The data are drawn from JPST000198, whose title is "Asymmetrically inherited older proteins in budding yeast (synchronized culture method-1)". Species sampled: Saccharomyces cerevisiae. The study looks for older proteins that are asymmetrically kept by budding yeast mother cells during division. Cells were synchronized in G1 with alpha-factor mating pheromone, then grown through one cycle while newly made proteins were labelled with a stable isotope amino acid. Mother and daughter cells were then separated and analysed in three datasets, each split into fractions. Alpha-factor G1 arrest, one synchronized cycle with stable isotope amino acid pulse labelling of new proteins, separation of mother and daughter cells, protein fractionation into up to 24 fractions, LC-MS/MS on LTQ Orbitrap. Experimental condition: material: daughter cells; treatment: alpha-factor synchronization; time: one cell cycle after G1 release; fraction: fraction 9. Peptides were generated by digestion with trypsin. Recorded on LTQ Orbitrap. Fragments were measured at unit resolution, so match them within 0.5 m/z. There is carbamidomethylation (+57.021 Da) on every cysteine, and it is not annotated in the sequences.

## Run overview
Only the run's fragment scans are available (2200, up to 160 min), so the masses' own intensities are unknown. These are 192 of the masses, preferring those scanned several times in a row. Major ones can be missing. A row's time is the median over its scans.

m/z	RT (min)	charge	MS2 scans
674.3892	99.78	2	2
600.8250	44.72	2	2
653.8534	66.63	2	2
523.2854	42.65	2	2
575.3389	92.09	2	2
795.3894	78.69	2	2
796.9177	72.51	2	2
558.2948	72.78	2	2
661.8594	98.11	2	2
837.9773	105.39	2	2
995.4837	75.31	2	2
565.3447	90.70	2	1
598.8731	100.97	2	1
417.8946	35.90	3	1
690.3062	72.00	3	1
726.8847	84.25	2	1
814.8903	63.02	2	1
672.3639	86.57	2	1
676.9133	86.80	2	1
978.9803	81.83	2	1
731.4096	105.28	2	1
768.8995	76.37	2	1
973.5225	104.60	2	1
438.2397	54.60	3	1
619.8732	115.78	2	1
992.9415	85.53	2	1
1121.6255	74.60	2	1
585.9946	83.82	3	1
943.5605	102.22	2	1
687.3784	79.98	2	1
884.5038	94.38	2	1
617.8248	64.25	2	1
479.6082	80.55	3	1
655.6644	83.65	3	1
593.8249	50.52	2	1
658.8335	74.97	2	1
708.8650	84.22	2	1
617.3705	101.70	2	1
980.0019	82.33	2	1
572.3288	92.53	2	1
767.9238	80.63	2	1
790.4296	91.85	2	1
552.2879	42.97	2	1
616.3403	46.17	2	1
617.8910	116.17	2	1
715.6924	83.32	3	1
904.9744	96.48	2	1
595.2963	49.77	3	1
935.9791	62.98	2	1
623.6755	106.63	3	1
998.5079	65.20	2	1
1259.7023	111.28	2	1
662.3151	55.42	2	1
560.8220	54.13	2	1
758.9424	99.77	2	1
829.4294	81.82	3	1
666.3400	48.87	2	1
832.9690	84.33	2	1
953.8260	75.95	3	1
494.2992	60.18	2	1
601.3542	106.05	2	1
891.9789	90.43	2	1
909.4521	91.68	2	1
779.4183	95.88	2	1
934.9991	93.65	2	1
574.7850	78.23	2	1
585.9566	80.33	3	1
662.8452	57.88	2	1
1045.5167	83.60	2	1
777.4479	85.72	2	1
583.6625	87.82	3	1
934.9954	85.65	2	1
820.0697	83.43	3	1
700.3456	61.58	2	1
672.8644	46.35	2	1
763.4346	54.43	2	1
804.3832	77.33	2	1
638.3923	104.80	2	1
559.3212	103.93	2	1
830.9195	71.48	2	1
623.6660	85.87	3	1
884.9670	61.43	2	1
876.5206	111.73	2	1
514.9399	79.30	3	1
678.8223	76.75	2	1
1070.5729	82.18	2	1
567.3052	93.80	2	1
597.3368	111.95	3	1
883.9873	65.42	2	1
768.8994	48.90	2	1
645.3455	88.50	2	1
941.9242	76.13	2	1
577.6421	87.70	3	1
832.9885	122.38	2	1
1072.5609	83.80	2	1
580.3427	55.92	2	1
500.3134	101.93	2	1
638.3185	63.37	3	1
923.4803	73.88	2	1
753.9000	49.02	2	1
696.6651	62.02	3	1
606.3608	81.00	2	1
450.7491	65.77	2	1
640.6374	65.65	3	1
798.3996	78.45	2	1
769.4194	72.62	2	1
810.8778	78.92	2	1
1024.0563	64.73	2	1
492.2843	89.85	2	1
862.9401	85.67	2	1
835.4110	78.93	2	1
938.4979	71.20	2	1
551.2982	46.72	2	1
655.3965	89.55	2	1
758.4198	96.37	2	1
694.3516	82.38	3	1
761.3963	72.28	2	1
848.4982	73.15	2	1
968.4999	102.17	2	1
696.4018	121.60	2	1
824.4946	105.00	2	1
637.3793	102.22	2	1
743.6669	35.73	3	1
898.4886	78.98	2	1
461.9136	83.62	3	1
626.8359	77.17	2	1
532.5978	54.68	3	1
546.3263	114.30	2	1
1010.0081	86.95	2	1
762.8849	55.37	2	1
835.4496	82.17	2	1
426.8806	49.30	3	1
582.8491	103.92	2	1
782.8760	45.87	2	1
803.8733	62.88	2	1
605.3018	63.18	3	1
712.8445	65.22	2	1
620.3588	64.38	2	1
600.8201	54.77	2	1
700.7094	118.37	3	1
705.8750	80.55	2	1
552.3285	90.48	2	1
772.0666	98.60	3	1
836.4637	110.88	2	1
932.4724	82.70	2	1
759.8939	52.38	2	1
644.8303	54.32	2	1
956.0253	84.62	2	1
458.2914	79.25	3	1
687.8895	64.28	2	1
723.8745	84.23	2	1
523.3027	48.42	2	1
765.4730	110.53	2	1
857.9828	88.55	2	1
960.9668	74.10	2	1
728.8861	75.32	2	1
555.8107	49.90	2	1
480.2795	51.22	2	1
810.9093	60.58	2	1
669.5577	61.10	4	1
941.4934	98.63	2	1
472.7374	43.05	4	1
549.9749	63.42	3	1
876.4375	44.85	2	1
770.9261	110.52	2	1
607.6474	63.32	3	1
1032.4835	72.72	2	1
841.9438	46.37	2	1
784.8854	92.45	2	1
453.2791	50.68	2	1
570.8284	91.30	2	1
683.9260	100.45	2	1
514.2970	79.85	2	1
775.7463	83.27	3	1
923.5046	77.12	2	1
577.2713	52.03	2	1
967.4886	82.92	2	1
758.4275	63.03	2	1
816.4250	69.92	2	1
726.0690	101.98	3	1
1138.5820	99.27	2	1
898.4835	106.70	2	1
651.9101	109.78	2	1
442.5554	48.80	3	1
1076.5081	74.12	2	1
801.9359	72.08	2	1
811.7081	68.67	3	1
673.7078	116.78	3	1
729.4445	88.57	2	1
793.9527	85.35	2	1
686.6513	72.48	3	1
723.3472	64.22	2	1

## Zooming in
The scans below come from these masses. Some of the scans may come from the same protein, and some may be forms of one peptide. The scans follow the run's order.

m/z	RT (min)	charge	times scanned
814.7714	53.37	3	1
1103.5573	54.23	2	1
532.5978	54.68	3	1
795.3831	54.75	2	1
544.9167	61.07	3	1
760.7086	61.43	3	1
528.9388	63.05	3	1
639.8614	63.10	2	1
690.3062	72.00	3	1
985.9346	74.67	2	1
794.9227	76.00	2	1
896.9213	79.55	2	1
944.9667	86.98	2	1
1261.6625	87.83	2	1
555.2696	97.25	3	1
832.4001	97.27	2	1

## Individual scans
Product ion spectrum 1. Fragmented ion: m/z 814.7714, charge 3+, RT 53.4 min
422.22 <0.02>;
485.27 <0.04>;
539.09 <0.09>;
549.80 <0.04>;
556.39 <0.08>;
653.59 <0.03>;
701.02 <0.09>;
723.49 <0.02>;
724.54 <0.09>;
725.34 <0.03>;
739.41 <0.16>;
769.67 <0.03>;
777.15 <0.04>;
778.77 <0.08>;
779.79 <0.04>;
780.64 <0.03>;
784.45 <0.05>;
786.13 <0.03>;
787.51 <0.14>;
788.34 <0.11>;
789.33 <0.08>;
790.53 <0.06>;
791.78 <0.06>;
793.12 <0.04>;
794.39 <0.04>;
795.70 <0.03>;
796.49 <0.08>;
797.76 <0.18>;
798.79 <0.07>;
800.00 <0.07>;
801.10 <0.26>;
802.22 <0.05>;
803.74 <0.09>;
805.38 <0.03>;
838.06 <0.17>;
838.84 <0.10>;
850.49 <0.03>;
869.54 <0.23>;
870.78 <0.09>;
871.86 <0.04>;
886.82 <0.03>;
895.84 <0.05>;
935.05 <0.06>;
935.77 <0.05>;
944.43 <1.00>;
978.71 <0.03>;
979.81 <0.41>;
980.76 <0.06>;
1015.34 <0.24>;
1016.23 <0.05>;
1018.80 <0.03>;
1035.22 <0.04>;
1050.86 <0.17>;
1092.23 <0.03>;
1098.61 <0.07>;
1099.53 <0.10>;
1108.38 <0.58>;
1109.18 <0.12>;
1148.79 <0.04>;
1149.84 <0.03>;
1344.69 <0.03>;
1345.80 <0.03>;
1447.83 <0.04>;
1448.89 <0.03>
Marked peaks: 869.54 y9, 1098.61 y11 +TK, 1447.83 y14 +PHD, 724.54 y14++, 838.06 y16++ +VK, 944.43 y18++ +PD, 979.81 y19++ +A, 1015.34 y20++ +A, 1050.86 y21++ +A, 701.02 y21+++, 1108.38 y22++ +D, 739.41 y22+++, 485.27 b5, 556.39 b6 +A, 1344.69 b13, 723.49 b14++ +T, 787.51 b15++ +K, 1092.23 b22++, 1148.79 b23++ +I, 850.49 b9-NH3, 778.77 b15-H2O++ or b15-NH3++, 1099.53 y22-H2O++ or y22-NH3++, 1345.80 b13 isotope, 1448.89 y14 isotope
Top hit: NIDAAAPDVKPHDTKPIGEAAAIK
Estimated probability: 0.99
Source protein: LETM1 domain-containing protein YLH47, mitochondrial (YLH47, Q06493)

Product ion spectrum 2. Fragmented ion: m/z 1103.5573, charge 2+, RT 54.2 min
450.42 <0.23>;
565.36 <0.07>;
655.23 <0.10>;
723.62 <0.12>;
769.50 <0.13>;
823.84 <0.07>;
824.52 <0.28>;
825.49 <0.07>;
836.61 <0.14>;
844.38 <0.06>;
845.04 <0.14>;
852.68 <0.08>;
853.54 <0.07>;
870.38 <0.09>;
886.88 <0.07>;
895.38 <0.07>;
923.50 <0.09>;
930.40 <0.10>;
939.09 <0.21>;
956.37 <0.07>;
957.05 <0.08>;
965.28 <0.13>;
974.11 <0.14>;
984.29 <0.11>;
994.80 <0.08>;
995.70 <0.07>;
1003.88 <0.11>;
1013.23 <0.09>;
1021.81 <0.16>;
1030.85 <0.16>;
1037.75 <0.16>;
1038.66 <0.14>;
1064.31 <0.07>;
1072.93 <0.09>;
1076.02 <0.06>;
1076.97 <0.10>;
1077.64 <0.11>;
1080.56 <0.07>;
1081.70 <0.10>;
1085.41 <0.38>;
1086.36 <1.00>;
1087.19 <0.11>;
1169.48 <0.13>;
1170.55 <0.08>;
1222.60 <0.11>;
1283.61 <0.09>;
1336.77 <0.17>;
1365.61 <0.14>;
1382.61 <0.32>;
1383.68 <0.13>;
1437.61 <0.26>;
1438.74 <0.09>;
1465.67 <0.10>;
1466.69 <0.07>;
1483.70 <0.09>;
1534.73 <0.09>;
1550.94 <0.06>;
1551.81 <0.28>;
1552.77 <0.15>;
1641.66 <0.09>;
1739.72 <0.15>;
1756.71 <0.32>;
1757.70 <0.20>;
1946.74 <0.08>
Marked peaks: 450.42 y4, 565.36 y5 +D, 723.62 y7 +SA, 824.52 y8 +T, 923.50 y9 +V, 1037.75 y10 +N, 1222.60 y12 +NA, 1336.77 y13 +N, 1437.61 y14 +T, 1551.81 y15 +N, 845.04 y16++ +H, 895.38 y17++ +T, 939.09 y18++ +S, 1003.88 y19++ +E, 655.23 b6, 769.50 b7 +N, 870.38 b8 +T, 984.29 b9 +N, 1169.48 b11 +NA, 1283.61 b12 +N, 1382.61 b13 +V, 1483.70 b14 +T, 1641.66 b16 +SA, 1756.71 b17 +D, 1534.73 y15-NH3, 994.80 y19-H2O++, 1080.56 b10-H2O, 1365.61 b13-NH3, 1465.67 b14-H2O, 1739.72 b17-NH3, 956.37 a9, 825.49 y8 isotope, 1170.55 b11 isotope, 1383.68 b13 isotope, 1438.74 y14 isotope, 1757.70 b17 isotope
Top hit: ISESTHNTNNANVTSADALIK[Label:13C(6)]
Estimated probability: 0.99
Source protein: Eukaryotic peptide chain release factor GTP-binding subunit (SUP35, P05453)

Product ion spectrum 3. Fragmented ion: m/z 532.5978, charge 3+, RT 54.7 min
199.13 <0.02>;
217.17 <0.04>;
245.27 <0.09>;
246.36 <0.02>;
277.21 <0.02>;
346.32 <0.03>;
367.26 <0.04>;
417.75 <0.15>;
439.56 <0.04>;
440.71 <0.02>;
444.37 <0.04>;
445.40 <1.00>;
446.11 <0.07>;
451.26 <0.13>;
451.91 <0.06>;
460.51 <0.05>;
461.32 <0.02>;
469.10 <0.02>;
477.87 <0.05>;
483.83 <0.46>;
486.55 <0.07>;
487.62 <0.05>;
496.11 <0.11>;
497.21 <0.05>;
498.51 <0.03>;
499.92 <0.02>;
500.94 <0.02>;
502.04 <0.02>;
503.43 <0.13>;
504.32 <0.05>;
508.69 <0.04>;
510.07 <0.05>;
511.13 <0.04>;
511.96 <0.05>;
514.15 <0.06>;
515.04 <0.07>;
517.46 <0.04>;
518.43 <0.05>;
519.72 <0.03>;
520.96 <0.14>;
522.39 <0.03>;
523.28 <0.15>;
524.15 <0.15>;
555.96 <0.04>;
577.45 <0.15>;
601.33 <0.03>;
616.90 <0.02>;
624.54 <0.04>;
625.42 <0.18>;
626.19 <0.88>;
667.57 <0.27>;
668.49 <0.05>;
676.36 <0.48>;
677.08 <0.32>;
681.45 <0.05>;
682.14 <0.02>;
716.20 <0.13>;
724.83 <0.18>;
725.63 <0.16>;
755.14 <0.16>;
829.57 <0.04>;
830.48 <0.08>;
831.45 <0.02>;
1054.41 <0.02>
Marked peaks: 486.55 y4, 830.48 y7 +NDD, 577.45 y10++ +VSH, 626.19 y11++ +P, 417.75 y11+++, 676.36 y12++ +T, 724.83 y13++ +P, 483.83 y13+++, 245.27 b2 +FP, 346.32 b3 +T, 498.51 b9++, 555.96 b10++ +D, 667.57 y12-H2O++, 217.17 a2, 716.20 y6 or y13-H2O++, 831.45 y7 isotope
Top hit: FPTPVSHNDDLYGK[Label:13C(6)]
Estimated probability: 0.99
Source protein: Large ribosomal subunit protein uL1A (RPL1A, P0CX43)

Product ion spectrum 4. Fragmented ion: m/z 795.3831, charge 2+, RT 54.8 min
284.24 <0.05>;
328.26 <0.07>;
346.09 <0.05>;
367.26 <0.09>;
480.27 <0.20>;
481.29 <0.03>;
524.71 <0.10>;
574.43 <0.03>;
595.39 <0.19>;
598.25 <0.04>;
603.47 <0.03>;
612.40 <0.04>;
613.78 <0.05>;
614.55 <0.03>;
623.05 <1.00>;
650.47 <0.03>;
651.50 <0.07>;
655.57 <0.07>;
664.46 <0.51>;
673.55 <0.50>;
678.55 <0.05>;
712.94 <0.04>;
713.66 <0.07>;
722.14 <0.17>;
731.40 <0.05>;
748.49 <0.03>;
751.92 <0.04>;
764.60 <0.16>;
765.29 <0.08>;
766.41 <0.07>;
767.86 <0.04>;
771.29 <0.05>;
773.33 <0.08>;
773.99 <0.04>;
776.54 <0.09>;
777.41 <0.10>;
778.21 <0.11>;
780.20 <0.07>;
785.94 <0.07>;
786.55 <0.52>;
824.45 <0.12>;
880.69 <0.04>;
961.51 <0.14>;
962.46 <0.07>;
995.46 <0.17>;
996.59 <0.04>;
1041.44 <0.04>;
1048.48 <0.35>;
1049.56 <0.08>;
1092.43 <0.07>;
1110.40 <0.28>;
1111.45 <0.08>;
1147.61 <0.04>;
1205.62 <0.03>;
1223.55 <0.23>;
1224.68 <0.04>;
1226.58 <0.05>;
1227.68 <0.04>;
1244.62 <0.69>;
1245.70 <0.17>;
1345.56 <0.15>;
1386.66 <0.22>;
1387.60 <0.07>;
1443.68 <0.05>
Against scan 3, this peptide measures about 6.02 Da lighter. Shared peaks include scan 3's b3. Moved by the same mass, divided by the ion's charge: scan 3's y4 to 480.27, y7 to 824.45, y10++ to 574.43, y11++ to 623.05, y12++ to 673.55.
Marked peaks: 367.26 y3 +YGK, 480.27 y4 +L, 595.39 y5 +D, 824.45 y7 +ND, 961.51 y8 +H, 1048.48 y9 +S, 524.71 y9++, 1147.61 y10 +V, 574.43 y10++, 1244.62 y11 +P, 623.05 y11++, 1345.56 y12 +T, 673.55 y12++, 722.14 y13++ +P, 346.09 b3 +FPT, 766.41 b7, 995.46 b9 +ND, 1110.40 b10 +D, 1223.55 b11 +L, 1386.66 b12 +Y, 1443.68 b13 +G, 1226.58 y11-H2O, 664.46 y12-H2O++, 328.26 b3-H2O, 748.49 b7-H2O, 1092.43 b10-H2O, 1205.62 b11-H2O, 786.55 parent-H2O++, 962.46 y8 isotope, 996.59 b9 isotope, 1049.56 y9 isotope, 1111.45 b10 isotope, 1224.68 b11 isotope, 1245.70 y11 isotope, 1387.60 b12 isotope
Top hit: FPTPVSHNDDLYGK
Estimated probability: 0.99
Source protein: Large ribosomal subunit protein uL1A (RPL1A, P0CX43)

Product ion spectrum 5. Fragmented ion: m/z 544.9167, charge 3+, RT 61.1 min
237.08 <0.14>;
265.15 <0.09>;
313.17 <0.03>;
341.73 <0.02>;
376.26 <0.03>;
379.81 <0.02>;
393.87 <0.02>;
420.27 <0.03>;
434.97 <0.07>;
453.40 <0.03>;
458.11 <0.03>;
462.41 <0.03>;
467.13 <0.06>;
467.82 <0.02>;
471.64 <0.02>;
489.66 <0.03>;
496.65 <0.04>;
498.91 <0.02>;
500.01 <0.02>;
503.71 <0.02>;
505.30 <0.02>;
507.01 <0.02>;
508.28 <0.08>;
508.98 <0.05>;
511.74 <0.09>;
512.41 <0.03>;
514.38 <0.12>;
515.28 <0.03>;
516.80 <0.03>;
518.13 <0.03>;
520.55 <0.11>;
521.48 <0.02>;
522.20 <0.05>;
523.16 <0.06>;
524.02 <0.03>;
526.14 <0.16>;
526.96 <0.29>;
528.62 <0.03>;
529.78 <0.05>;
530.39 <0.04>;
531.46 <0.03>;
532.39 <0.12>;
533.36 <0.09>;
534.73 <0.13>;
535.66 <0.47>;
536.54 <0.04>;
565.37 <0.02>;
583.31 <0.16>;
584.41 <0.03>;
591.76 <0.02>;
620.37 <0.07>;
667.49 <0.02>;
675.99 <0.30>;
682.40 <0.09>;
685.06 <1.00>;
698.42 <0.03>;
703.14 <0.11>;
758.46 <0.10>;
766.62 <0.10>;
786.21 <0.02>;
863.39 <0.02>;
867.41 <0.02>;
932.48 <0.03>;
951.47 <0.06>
Marked peaks: 420.27 y3 +CIK, 583.31 y4 +Y, 682.40 y5 +V, 620.37 y10++, 685.06 y11++ +E, 766.62 y12++ +Y, 265.15 b2 +TY, 951.47 b8, 526.14 b9++ +V, 514.38 y8-H2O++, 675.99 y11-H2O++, 376.26 b3-H2O, 237.08 a2, 584.41 y4 isotope
Top hit: TYEGHESFVYCIK
Estimated probability: 0.99
Source protein: Protein DOA1 (DOA1, P36037)

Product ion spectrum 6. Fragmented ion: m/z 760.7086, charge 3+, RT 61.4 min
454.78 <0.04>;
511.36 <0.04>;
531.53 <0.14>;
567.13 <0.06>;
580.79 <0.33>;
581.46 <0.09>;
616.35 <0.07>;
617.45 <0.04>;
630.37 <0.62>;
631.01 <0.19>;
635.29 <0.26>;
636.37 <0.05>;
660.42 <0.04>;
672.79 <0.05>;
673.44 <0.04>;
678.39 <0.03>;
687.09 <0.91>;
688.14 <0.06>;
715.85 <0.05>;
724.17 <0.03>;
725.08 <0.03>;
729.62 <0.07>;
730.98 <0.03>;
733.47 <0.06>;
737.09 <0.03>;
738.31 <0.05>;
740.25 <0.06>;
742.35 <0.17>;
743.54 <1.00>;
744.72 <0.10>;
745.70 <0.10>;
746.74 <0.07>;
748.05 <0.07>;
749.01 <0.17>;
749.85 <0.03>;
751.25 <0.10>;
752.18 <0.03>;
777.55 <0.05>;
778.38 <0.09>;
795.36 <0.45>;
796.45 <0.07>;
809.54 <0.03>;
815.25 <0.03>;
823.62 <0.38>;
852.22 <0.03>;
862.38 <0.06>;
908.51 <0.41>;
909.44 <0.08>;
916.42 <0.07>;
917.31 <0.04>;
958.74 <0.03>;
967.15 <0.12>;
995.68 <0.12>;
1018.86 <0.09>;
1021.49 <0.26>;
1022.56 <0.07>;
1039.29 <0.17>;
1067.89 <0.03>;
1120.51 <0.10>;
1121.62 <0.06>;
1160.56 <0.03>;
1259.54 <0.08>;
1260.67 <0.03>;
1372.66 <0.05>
Marked peaks: 635.29 y7, 795.36 y8 +C, 908.51 y9 +I, 454.78 y9++, 1021.49 y10 +I, 511.36 y10++, 1120.51 y11 +V, 1018.86 y19++, 531.53 b9++, 1160.56 b10 +V, 580.79 b10++, 1259.54 b11 +V, 630.37 b11++, 1372.66 b12 +I, 687.09 b12++, 743.54 b13++ +I, 823.62 b14++ +C, 916.42 b16++ +GE, 967.15 b17++ +T, 995.68 b18++ +G, 1039.29 b19++ +S, 778.38 y8-NH3, 636.37 y7 isotope, 796.45 y8 isotope, 1022.56 y10 isotope, 1121.62 y11 isotope, 1260.67 b11 isotope
Top hit: IMEAIHHNDVVIICGETGSGK
Estimated probability: 0.99
Source protein: Probable ATP-dependent RNA helicase DHR1 (ECM16, Q04217)

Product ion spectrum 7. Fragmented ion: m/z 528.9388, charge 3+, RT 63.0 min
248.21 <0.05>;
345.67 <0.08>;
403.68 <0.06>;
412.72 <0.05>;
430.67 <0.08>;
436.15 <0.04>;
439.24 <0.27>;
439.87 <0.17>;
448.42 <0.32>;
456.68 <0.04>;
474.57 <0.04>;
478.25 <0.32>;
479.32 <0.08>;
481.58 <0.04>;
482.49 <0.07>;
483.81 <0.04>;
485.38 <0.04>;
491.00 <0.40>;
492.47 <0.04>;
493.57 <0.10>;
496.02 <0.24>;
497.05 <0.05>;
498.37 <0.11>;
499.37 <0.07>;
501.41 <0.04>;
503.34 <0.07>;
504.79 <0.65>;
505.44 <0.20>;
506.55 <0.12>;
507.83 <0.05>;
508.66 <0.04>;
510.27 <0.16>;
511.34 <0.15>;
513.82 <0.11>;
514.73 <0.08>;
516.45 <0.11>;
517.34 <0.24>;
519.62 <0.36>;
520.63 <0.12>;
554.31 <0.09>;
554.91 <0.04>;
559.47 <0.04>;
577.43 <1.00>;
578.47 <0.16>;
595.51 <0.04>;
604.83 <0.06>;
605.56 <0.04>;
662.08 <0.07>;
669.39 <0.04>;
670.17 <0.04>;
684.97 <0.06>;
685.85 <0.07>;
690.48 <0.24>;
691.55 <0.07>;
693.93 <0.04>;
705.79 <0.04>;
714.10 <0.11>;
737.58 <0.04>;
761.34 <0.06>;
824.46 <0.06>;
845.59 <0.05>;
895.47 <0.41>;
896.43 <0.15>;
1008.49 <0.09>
Marked peaks: 248.21 y2 +TK, 478.25 y4 +TE, 577.43 y5 +V, 690.48 y6 +I, 714.10 y12++, 824.46 b7, 412.72 b7++, 895.47 b8 +A, 448.42 b8++, 1008.49 b9 +I, 504.79 b9++, 554.31 b10++ +V, 604.83 b11++ +T, 669.39 b12++ +E, 439.24 b8-H2O++, 496.02 b9-H2O++, 479.32 y4 isotope, 578.47 y5 isotope, 691.55 y6 isotope, 896.43 b8 isotope
Top hit: TGWHVDQAIVTETK
Estimated probability: 0.99
Source protein: Spliceosomal protein DIB1 (DIB1, Q06819)

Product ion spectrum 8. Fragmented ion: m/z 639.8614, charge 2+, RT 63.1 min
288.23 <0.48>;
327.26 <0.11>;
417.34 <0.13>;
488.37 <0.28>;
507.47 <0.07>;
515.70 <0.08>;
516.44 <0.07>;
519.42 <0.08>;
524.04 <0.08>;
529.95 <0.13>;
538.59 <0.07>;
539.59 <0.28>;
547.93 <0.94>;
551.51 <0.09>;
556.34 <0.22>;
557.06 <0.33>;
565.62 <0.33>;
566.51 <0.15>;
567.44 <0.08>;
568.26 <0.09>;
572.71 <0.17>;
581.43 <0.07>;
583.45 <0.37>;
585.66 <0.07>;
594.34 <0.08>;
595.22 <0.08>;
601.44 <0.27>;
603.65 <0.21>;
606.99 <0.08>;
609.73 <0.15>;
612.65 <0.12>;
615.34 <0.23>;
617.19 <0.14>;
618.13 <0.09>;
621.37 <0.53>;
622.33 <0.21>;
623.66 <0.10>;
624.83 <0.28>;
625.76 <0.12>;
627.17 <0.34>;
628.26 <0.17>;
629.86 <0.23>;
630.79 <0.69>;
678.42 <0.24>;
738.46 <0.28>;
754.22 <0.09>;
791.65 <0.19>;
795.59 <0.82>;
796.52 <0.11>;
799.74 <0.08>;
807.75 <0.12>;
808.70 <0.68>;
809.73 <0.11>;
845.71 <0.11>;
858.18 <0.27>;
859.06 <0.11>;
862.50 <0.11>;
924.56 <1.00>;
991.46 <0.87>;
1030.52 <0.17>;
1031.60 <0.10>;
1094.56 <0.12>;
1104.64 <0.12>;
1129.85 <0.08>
Marked peaks: 288.23 y2 +IR, 417.34 y3 +E, 488.37 y4 +A, 601.44 y5 +L, 738.46 y6 +H, 795.59 y7 +G, 924.56 y8 +E, 519.42 y9++ +I, 1094.56 y10 +G, 547.93 y10++, 678.42 b7, 791.65 b8 +L, 862.50 b9 +A, 991.46 b10 +E, 1104.64 b11 +I, 327.26 a4, 583.45 y11++ or y5-H2O, 630.79 parent-H2O++, 796.52 y7 isotope
Top hit: IAGIEGHLAEIR
Estimated probability: 0.99
Source protein: Mediator of RNA polymerase II transcription subunit 20 (SRB2, P34162)

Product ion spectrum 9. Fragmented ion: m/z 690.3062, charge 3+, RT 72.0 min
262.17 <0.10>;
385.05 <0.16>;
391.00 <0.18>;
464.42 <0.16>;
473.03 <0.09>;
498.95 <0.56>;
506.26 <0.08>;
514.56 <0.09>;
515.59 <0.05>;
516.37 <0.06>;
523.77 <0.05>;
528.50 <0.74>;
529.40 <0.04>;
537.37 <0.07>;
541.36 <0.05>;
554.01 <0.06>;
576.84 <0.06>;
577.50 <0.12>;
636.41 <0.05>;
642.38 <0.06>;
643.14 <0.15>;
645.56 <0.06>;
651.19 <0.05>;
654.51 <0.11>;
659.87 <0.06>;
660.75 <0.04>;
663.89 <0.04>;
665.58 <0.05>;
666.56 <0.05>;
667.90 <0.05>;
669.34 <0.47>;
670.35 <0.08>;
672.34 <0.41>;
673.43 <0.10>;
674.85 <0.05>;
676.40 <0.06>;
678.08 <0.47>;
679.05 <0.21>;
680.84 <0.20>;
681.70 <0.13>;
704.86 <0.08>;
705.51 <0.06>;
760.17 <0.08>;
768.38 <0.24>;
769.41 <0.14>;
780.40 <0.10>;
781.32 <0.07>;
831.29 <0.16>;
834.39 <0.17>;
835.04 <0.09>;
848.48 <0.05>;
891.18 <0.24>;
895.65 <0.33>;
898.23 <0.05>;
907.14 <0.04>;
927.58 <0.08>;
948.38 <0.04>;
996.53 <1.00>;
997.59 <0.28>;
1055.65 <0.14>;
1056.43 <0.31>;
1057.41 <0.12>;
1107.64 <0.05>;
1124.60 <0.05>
Marked peaks: 262.17 y2 +SR, 506.26 y4 +DE, 669.34 y5 +Y, 768.38 y6 +V, 996.53 y8 +PM, 498.95 y8++, 1124.60 y9 +Q, 636.41 y10++ +F, 704.86 y11++ +H, 834.39 y13++ +MQ, 891.18 y14++ +I, 537.37 b8++, 780.40 b6-H2O, 528.50 b8-H2O++, 895.65 b14-H2O++, 385.05 y6++ or b3-NH3, 391.00 y3 or b6-H2O++, 670.35 y5 isotope, 769.41 y6 isotope, 997.59 y8 isotope
Top hit: QCIMQHFQPMVYDESR
Estimated probability: 0.99
Source protein: Partitioning protein REP1 (REP1, P03871)

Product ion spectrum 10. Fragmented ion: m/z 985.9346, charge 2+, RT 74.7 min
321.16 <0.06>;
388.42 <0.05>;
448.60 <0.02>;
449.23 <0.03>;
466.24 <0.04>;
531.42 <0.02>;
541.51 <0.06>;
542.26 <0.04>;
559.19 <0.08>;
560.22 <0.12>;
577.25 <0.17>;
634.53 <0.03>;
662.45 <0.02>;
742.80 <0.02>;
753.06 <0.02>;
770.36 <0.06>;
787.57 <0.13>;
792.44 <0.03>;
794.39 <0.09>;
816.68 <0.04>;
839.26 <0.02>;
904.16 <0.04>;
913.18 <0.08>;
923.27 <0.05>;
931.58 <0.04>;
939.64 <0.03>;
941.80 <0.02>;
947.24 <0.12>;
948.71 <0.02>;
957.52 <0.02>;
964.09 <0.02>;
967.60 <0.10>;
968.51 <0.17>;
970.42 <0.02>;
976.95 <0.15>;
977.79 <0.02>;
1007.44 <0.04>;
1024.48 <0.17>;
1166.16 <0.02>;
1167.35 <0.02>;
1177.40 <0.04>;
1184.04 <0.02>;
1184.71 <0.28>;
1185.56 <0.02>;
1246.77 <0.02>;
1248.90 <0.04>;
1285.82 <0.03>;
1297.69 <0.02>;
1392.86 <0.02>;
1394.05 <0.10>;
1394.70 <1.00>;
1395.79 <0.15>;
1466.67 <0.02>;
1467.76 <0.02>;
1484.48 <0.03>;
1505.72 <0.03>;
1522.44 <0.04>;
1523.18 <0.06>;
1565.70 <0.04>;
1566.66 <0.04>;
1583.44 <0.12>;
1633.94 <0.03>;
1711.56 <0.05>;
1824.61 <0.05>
Marked peaks: 388.42 y3 +QIK, 634.53 y5 +FV, 794.39 y6 +C, 923.27 y7 +E, 1024.48 y8 +T, 1184.71 y9 +C, 1394.70 y11 +PI, 321.16 b2 +CC, 449.23 b3 +Q, 577.25 b4 +Q, 787.57 b6 +PI, 947.24 b7 +C, 1177.40 b9 +TE, 1484.48 b11 +CF, 1583.44 b12 +V, 1711.56 b13 +Q, 1824.61 b14 +I, 1007.44 y8-NH3, 1505.72 y12-NH3, 559.19 b4-H2O, 560.22 b4-NH3, 770.36 b6-NH3, 1466.67 b11-H2O, 1565.70 b12-H2O, 1566.66 b12-NH3, 976.95 parent-H2O++, 1185.56 y9 isotope, 1395.79 y11 isotope, 1467.76 b11-H2O isotope
Top hit: CCQQPICTECFVQIK
Estimated probability: 0.99
Source protein: Protein SIP5 (SIP5, P40210)

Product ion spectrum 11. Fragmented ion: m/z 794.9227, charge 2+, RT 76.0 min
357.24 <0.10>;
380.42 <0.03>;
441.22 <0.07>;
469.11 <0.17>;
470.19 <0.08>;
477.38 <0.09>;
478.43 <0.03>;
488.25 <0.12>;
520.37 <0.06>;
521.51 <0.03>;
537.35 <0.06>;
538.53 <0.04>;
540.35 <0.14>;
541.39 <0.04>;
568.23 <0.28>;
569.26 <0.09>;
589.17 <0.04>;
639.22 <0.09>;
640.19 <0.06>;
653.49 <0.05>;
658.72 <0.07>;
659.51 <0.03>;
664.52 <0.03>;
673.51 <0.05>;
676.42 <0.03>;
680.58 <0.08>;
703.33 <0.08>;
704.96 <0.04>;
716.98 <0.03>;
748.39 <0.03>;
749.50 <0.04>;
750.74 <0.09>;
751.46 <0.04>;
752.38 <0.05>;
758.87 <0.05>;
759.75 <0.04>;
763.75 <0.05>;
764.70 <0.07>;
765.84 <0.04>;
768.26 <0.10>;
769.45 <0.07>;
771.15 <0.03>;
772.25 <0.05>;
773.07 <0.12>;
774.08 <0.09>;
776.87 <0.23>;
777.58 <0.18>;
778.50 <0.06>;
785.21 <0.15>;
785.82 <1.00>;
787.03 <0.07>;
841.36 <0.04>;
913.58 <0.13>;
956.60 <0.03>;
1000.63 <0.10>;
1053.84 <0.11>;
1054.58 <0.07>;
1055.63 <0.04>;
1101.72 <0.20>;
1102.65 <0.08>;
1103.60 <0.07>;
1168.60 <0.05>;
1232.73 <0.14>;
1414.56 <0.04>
Marked peaks: 913.58 y8, 1000.63 y9 +S, 1101.72 y10 +T, 1232.73 y11 +M, 673.51 y12++ +I, 357.24 b3 +NEI, 488.25 b4 +M, 589.17 b5 +T, 676.42 b6 +S, 785.82 parent-H2O++, 1102.65 y10 isotope
Top hit: NEIMTSQPSLTLVR
Estimated probability: 0.99
Source protein: Exportin-T (LOS1, P33418)

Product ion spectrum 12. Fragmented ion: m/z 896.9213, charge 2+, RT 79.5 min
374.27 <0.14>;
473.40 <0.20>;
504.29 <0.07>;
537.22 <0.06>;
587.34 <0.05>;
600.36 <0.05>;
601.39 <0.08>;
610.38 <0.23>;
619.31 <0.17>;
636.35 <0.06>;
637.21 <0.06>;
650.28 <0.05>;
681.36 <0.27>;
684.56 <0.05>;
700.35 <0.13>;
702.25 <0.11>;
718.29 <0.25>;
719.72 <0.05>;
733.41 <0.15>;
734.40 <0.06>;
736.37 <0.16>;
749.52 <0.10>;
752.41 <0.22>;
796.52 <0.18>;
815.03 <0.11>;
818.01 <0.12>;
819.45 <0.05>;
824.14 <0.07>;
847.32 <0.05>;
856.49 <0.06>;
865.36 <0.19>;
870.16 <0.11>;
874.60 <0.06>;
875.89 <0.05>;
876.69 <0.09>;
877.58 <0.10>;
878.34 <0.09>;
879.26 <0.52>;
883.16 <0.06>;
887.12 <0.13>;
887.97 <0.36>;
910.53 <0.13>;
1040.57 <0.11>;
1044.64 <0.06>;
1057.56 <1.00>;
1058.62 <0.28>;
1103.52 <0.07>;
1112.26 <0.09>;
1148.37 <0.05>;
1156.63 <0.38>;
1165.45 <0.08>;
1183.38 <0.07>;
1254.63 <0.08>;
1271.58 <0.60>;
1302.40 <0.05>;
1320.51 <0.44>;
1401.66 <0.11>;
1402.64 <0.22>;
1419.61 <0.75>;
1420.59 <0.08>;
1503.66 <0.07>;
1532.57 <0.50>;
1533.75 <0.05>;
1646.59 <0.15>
Marked peaks: 374.27 y3 +LNK, 473.40 y4 +V, 610.38 y5 +H, 681.36 y6 +A, 796.52 y7 +D, 910.53 y8 +N, 1057.56 y9 +F, 1156.63 y10 +V, 1271.58 y11 +D, 636.35 y11++, 1402.64 y12 +M, 1503.66 y13 +T, 752.41 y13++, 818.01 y14++ +M, 637.21 b6, 736.37 b7 +V, 1183.38 b11, 1320.51 b12 +H, 1419.61 b13 +V, 1532.57 b14 +L, 1646.59 b15 +N, 1040.57 y9-NH3, 1254.63 y11-NH3, 504.29 b5-H2O, 619.31 b6-H2O, 718.29 b7-H2O, 865.36 b8-H2O, 1165.45 b11-H2O, 1302.40 b12-H2O, 1401.66 b13-H2O, 887.97 parent-H2O++, 1058.62 y9 isotope, 1420.59 b13 isotope, 1533.75 b14 isotope
Top hit: GTMTMDVFNDAHVLNK
Estimated probability: 0.99
Source protein: 26S proteasome regulatory subunit RPN1 (RPN1, P38764)

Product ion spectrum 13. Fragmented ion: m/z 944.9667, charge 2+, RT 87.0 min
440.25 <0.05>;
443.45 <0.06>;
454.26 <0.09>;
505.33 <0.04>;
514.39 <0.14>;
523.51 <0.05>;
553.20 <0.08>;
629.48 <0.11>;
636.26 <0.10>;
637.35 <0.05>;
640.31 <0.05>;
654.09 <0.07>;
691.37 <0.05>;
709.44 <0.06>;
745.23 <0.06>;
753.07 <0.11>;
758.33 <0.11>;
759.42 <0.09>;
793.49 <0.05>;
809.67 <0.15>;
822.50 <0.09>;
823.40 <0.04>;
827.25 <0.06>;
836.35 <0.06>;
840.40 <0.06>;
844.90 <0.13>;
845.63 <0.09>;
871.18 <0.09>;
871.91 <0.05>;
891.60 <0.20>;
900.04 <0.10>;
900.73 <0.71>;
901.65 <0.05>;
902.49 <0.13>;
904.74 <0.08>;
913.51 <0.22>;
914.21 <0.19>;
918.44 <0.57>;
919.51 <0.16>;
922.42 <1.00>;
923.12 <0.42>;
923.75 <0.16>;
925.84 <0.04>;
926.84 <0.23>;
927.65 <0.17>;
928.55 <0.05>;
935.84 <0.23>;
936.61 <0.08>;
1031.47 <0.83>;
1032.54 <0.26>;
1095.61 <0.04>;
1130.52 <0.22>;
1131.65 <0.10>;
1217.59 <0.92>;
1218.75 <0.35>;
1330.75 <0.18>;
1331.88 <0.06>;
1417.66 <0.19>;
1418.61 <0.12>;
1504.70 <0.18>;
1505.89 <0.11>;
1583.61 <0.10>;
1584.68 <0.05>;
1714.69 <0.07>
Marked peaks: 443.45 y3 +HMR, 514.39 y4 +A, 629.48 y5 +D, 758.33 y6 +E, 918.44 y7 +C, 1031.47 y8 +L, 1130.52 y9 +V, 1217.59 y10 +S, 1330.75 y11 +I, 1417.66 y12 +S, 709.44 y12++, 1504.70 y13 +S, 753.07 y13++, 809.67 y14++ +L, 844.90 y15++ +A, 1131.65 b11, 454.26 b5-H2O, 840.40 b9-H2O, 935.84 parent-H2O++, 919.51 y7 isotope, 1032.54 y8 isotope, 1218.75 y10 isotope, 1331.88 y11 isotope, 1418.61 y12 isotope, 1505.89 y13 isotope
Top hit: SIALSSISVLCEDAHMR
Estimated probability: 0.99
Source protein: Synchronized import protein 1 (SYO1, Q07395)

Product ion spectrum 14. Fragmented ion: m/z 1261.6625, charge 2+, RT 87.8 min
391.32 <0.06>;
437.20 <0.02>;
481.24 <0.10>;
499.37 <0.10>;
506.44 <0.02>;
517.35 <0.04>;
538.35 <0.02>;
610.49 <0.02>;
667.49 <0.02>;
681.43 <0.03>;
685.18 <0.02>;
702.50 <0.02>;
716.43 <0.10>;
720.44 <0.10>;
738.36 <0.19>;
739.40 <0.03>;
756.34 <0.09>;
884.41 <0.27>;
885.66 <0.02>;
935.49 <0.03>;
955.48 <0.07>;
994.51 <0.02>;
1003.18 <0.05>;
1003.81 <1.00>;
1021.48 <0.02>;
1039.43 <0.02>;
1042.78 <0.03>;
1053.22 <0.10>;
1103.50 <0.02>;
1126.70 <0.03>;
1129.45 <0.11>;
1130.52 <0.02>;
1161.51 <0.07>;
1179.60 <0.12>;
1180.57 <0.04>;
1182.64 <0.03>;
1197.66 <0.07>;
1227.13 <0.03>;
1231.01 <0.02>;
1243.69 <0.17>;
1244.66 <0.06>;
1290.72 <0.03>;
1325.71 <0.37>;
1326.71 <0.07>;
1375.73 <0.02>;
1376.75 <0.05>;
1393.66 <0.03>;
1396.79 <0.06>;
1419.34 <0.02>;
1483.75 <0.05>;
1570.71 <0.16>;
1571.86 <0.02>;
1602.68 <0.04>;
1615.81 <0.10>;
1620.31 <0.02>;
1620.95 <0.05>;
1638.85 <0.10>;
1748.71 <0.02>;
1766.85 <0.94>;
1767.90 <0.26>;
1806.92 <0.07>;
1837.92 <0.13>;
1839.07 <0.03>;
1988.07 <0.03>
Marked peaks: 391.32 y3 +PFK, 716.43 y6 +PLD, 884.41 y8 +PA, 955.48 y9 +A, 1129.45 y11 +SS, 1325.71 y13 +PV, 1396.79 y14 +A, 1483.75 y15 +S, 1570.71 y16 +S, 1766.85 y18 +PV, 1837.92 y19 +A, 1003.81 y21++ +PA, 1053.22 y22++ +V, 1182.64 y25++ +GTT, 517.35 b6, 756.34 b9 +PAA, 1039.43 b12 +PVS, 1126.70 b13 +S, 1197.66 b14 +A, 1393.66 b16 +PV, 1638.85 b19 +SSA, 1806.92 b21 +PA, 1988.07 y21-H2O, 994.51 y21-H2O++, 499.37 b6-H2O, 738.36 b9-H2O, 935.49 b11-NH3, 1021.48 b12-H2O, 1179.60 b14-H2O, 1375.73 b16-H2O, 739.40 b9-H2O isotope, 1130.52 y11 isotope, 1326.71 y13 isotope, 1571.86 y16 isotope, 1767.90 y18 isotope, 1839.07 y19 isotope
Top hit: TGGTTVPAAPVSSAPVSSAPAPLDPFK
Estimated probability: 0.99
Source protein: Actin cytoskeleton-regulatory complex protein SLA1 (SLA1, P32790)

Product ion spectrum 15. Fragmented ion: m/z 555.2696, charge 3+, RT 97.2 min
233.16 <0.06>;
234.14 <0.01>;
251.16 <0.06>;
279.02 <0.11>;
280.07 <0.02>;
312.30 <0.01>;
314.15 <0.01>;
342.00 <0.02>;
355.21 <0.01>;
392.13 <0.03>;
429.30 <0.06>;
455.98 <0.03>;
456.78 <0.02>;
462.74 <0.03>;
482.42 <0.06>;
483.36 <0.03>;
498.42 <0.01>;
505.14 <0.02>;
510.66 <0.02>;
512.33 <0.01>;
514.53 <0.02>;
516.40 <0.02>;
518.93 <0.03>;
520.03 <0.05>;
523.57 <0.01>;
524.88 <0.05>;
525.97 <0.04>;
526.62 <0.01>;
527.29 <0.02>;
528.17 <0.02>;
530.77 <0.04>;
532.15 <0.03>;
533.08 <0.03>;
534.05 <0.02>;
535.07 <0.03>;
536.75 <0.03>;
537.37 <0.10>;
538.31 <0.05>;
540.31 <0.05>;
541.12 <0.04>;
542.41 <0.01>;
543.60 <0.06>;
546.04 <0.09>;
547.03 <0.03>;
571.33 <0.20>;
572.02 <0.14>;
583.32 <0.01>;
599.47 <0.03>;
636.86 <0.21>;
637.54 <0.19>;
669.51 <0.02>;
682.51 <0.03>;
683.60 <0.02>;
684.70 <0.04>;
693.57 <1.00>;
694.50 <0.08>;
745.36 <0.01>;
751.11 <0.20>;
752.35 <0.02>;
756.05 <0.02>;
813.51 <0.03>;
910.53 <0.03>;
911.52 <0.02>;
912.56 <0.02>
Marked peaks: 813.51 y7, 571.33 y10++ +NDV, 636.86 y11++ +M, 693.57 y12++ +L, 751.11 y13++ +D, 279.02 b2 +YD, 392.13 b3 +L, 251.16 a2
Top hit: YDLMNDVMSLGIHR
Estimated probability: 0.99
Source protein: 2-methoxy-6-polyprenyl-1,4-benzoquinol methylase, mitochondrial (COQ5, P49017)

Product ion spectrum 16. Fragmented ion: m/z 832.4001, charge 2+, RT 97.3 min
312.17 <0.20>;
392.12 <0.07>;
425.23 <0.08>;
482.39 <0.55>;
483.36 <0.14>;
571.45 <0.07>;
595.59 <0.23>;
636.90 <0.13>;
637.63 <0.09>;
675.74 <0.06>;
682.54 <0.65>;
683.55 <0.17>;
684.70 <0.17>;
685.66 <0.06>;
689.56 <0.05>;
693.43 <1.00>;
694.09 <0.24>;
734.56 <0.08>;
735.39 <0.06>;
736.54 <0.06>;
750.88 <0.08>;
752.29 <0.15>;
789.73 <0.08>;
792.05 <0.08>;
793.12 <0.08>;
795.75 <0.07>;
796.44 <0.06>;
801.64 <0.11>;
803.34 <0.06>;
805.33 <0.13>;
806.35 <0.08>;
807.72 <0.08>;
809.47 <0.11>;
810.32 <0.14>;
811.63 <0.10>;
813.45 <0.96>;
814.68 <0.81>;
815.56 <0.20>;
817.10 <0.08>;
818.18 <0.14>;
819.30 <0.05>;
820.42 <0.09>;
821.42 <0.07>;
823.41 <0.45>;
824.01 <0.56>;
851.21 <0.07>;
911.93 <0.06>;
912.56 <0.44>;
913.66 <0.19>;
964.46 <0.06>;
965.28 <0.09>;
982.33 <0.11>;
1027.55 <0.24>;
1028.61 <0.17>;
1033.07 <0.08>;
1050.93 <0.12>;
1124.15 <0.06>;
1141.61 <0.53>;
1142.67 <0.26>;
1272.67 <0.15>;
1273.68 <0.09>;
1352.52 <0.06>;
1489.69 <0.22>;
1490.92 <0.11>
Same neutral mass as scan 15, in a different charge state and at about the same time. Recurring here: that scan's b3, y7, y10++, y11++, y12++ and y13++.
Marked peaks: 312.17 y2 +HR, 425.23 y3 +I, 482.39 y4 +G, 595.59 y5 +L, 682.54 y6 +S, 813.45 y7 +M, 912.56 y8 +V, 1027.55 y9 +D, 1141.61 y10 +N, 571.45 y10++, 1272.67 y11 +M, 636.90 y11++, 693.43 y12++ +L, 750.88 y13++ +D, 392.12 b3 +YDL, 752.29 b6 +MND, 982.33 b8 +VM, 1352.52 b12, 1489.69 b13 +H, 796.44 y7-NH3, 964.46 b8-H2O, 823.41 parent-H2O++, 483.36 y4 isotope, 683.55 y6 isotope, 913.66 y8 isotope, 1028.61 y9 isotope, 1142.67 y10 isotope, 1273.68 y11 isotope
Top hit: YDLMNDVMSLGIHR
Estimated probability: 0.99
Source protein: 2-methoxy-6-polyprenyl-1,4-benzoquinol methylase, mitochondrial (COQ5, P49017)

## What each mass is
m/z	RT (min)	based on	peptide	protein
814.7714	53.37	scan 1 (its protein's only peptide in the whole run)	NIDAAAPDVKPHDTKPIGEAAAIK	YLH47 (rests on one peptide)
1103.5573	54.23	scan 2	ISESTHNTNNANVTSADALIK[Label:13C(6)]	SUP35
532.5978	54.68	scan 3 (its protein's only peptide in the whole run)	FPTPVSHNDDLYGK[Label:13C(6)]	RPL1A (rests on one peptide)
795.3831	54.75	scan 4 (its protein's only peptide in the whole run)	FPTPVSHNDDLYGK	RPL1A (rests on one peptide)
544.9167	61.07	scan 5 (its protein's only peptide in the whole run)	TYEGHESFVYCIK	DOA1 (rests on one peptide)
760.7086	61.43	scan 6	IMEAIHHNDVVIICGETGSGK	ECM16
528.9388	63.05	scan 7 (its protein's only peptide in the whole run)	TGWHVDQAIVTETK	DIB1 (rests on one peptide)
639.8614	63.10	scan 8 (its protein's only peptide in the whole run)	IAGIEGHLAEIR	SRB2 (rests on one peptide)
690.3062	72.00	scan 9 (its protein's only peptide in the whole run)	QCIMQHFQPMVYDESR	REP1 (rests on one peptide)
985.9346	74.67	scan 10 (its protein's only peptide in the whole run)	CCQQPICTECFVQIK	SIP5 (rests on one peptide)
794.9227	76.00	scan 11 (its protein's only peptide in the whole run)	NEIMTSQPSLTLVR	LOS1 (rests on one peptide)
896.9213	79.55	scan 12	GTMTMDVFNDAHVLNK	RPN1
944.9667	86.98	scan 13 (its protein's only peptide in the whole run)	SIALSSISVLCEDAHMR	SYO1 (rests on one peptide)
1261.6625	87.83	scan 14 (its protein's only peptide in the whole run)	TGGTTVPAAPVSSAPVSSAPAPLDPFK	SLA1 (rests on one peptide)
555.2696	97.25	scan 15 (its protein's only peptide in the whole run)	YDLMNDVMSLGIHR	COQ5 (rests on one peptide)
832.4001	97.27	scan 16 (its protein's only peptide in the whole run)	YDLMNDVMSLGIHR	COQ5 (rests on one peptide)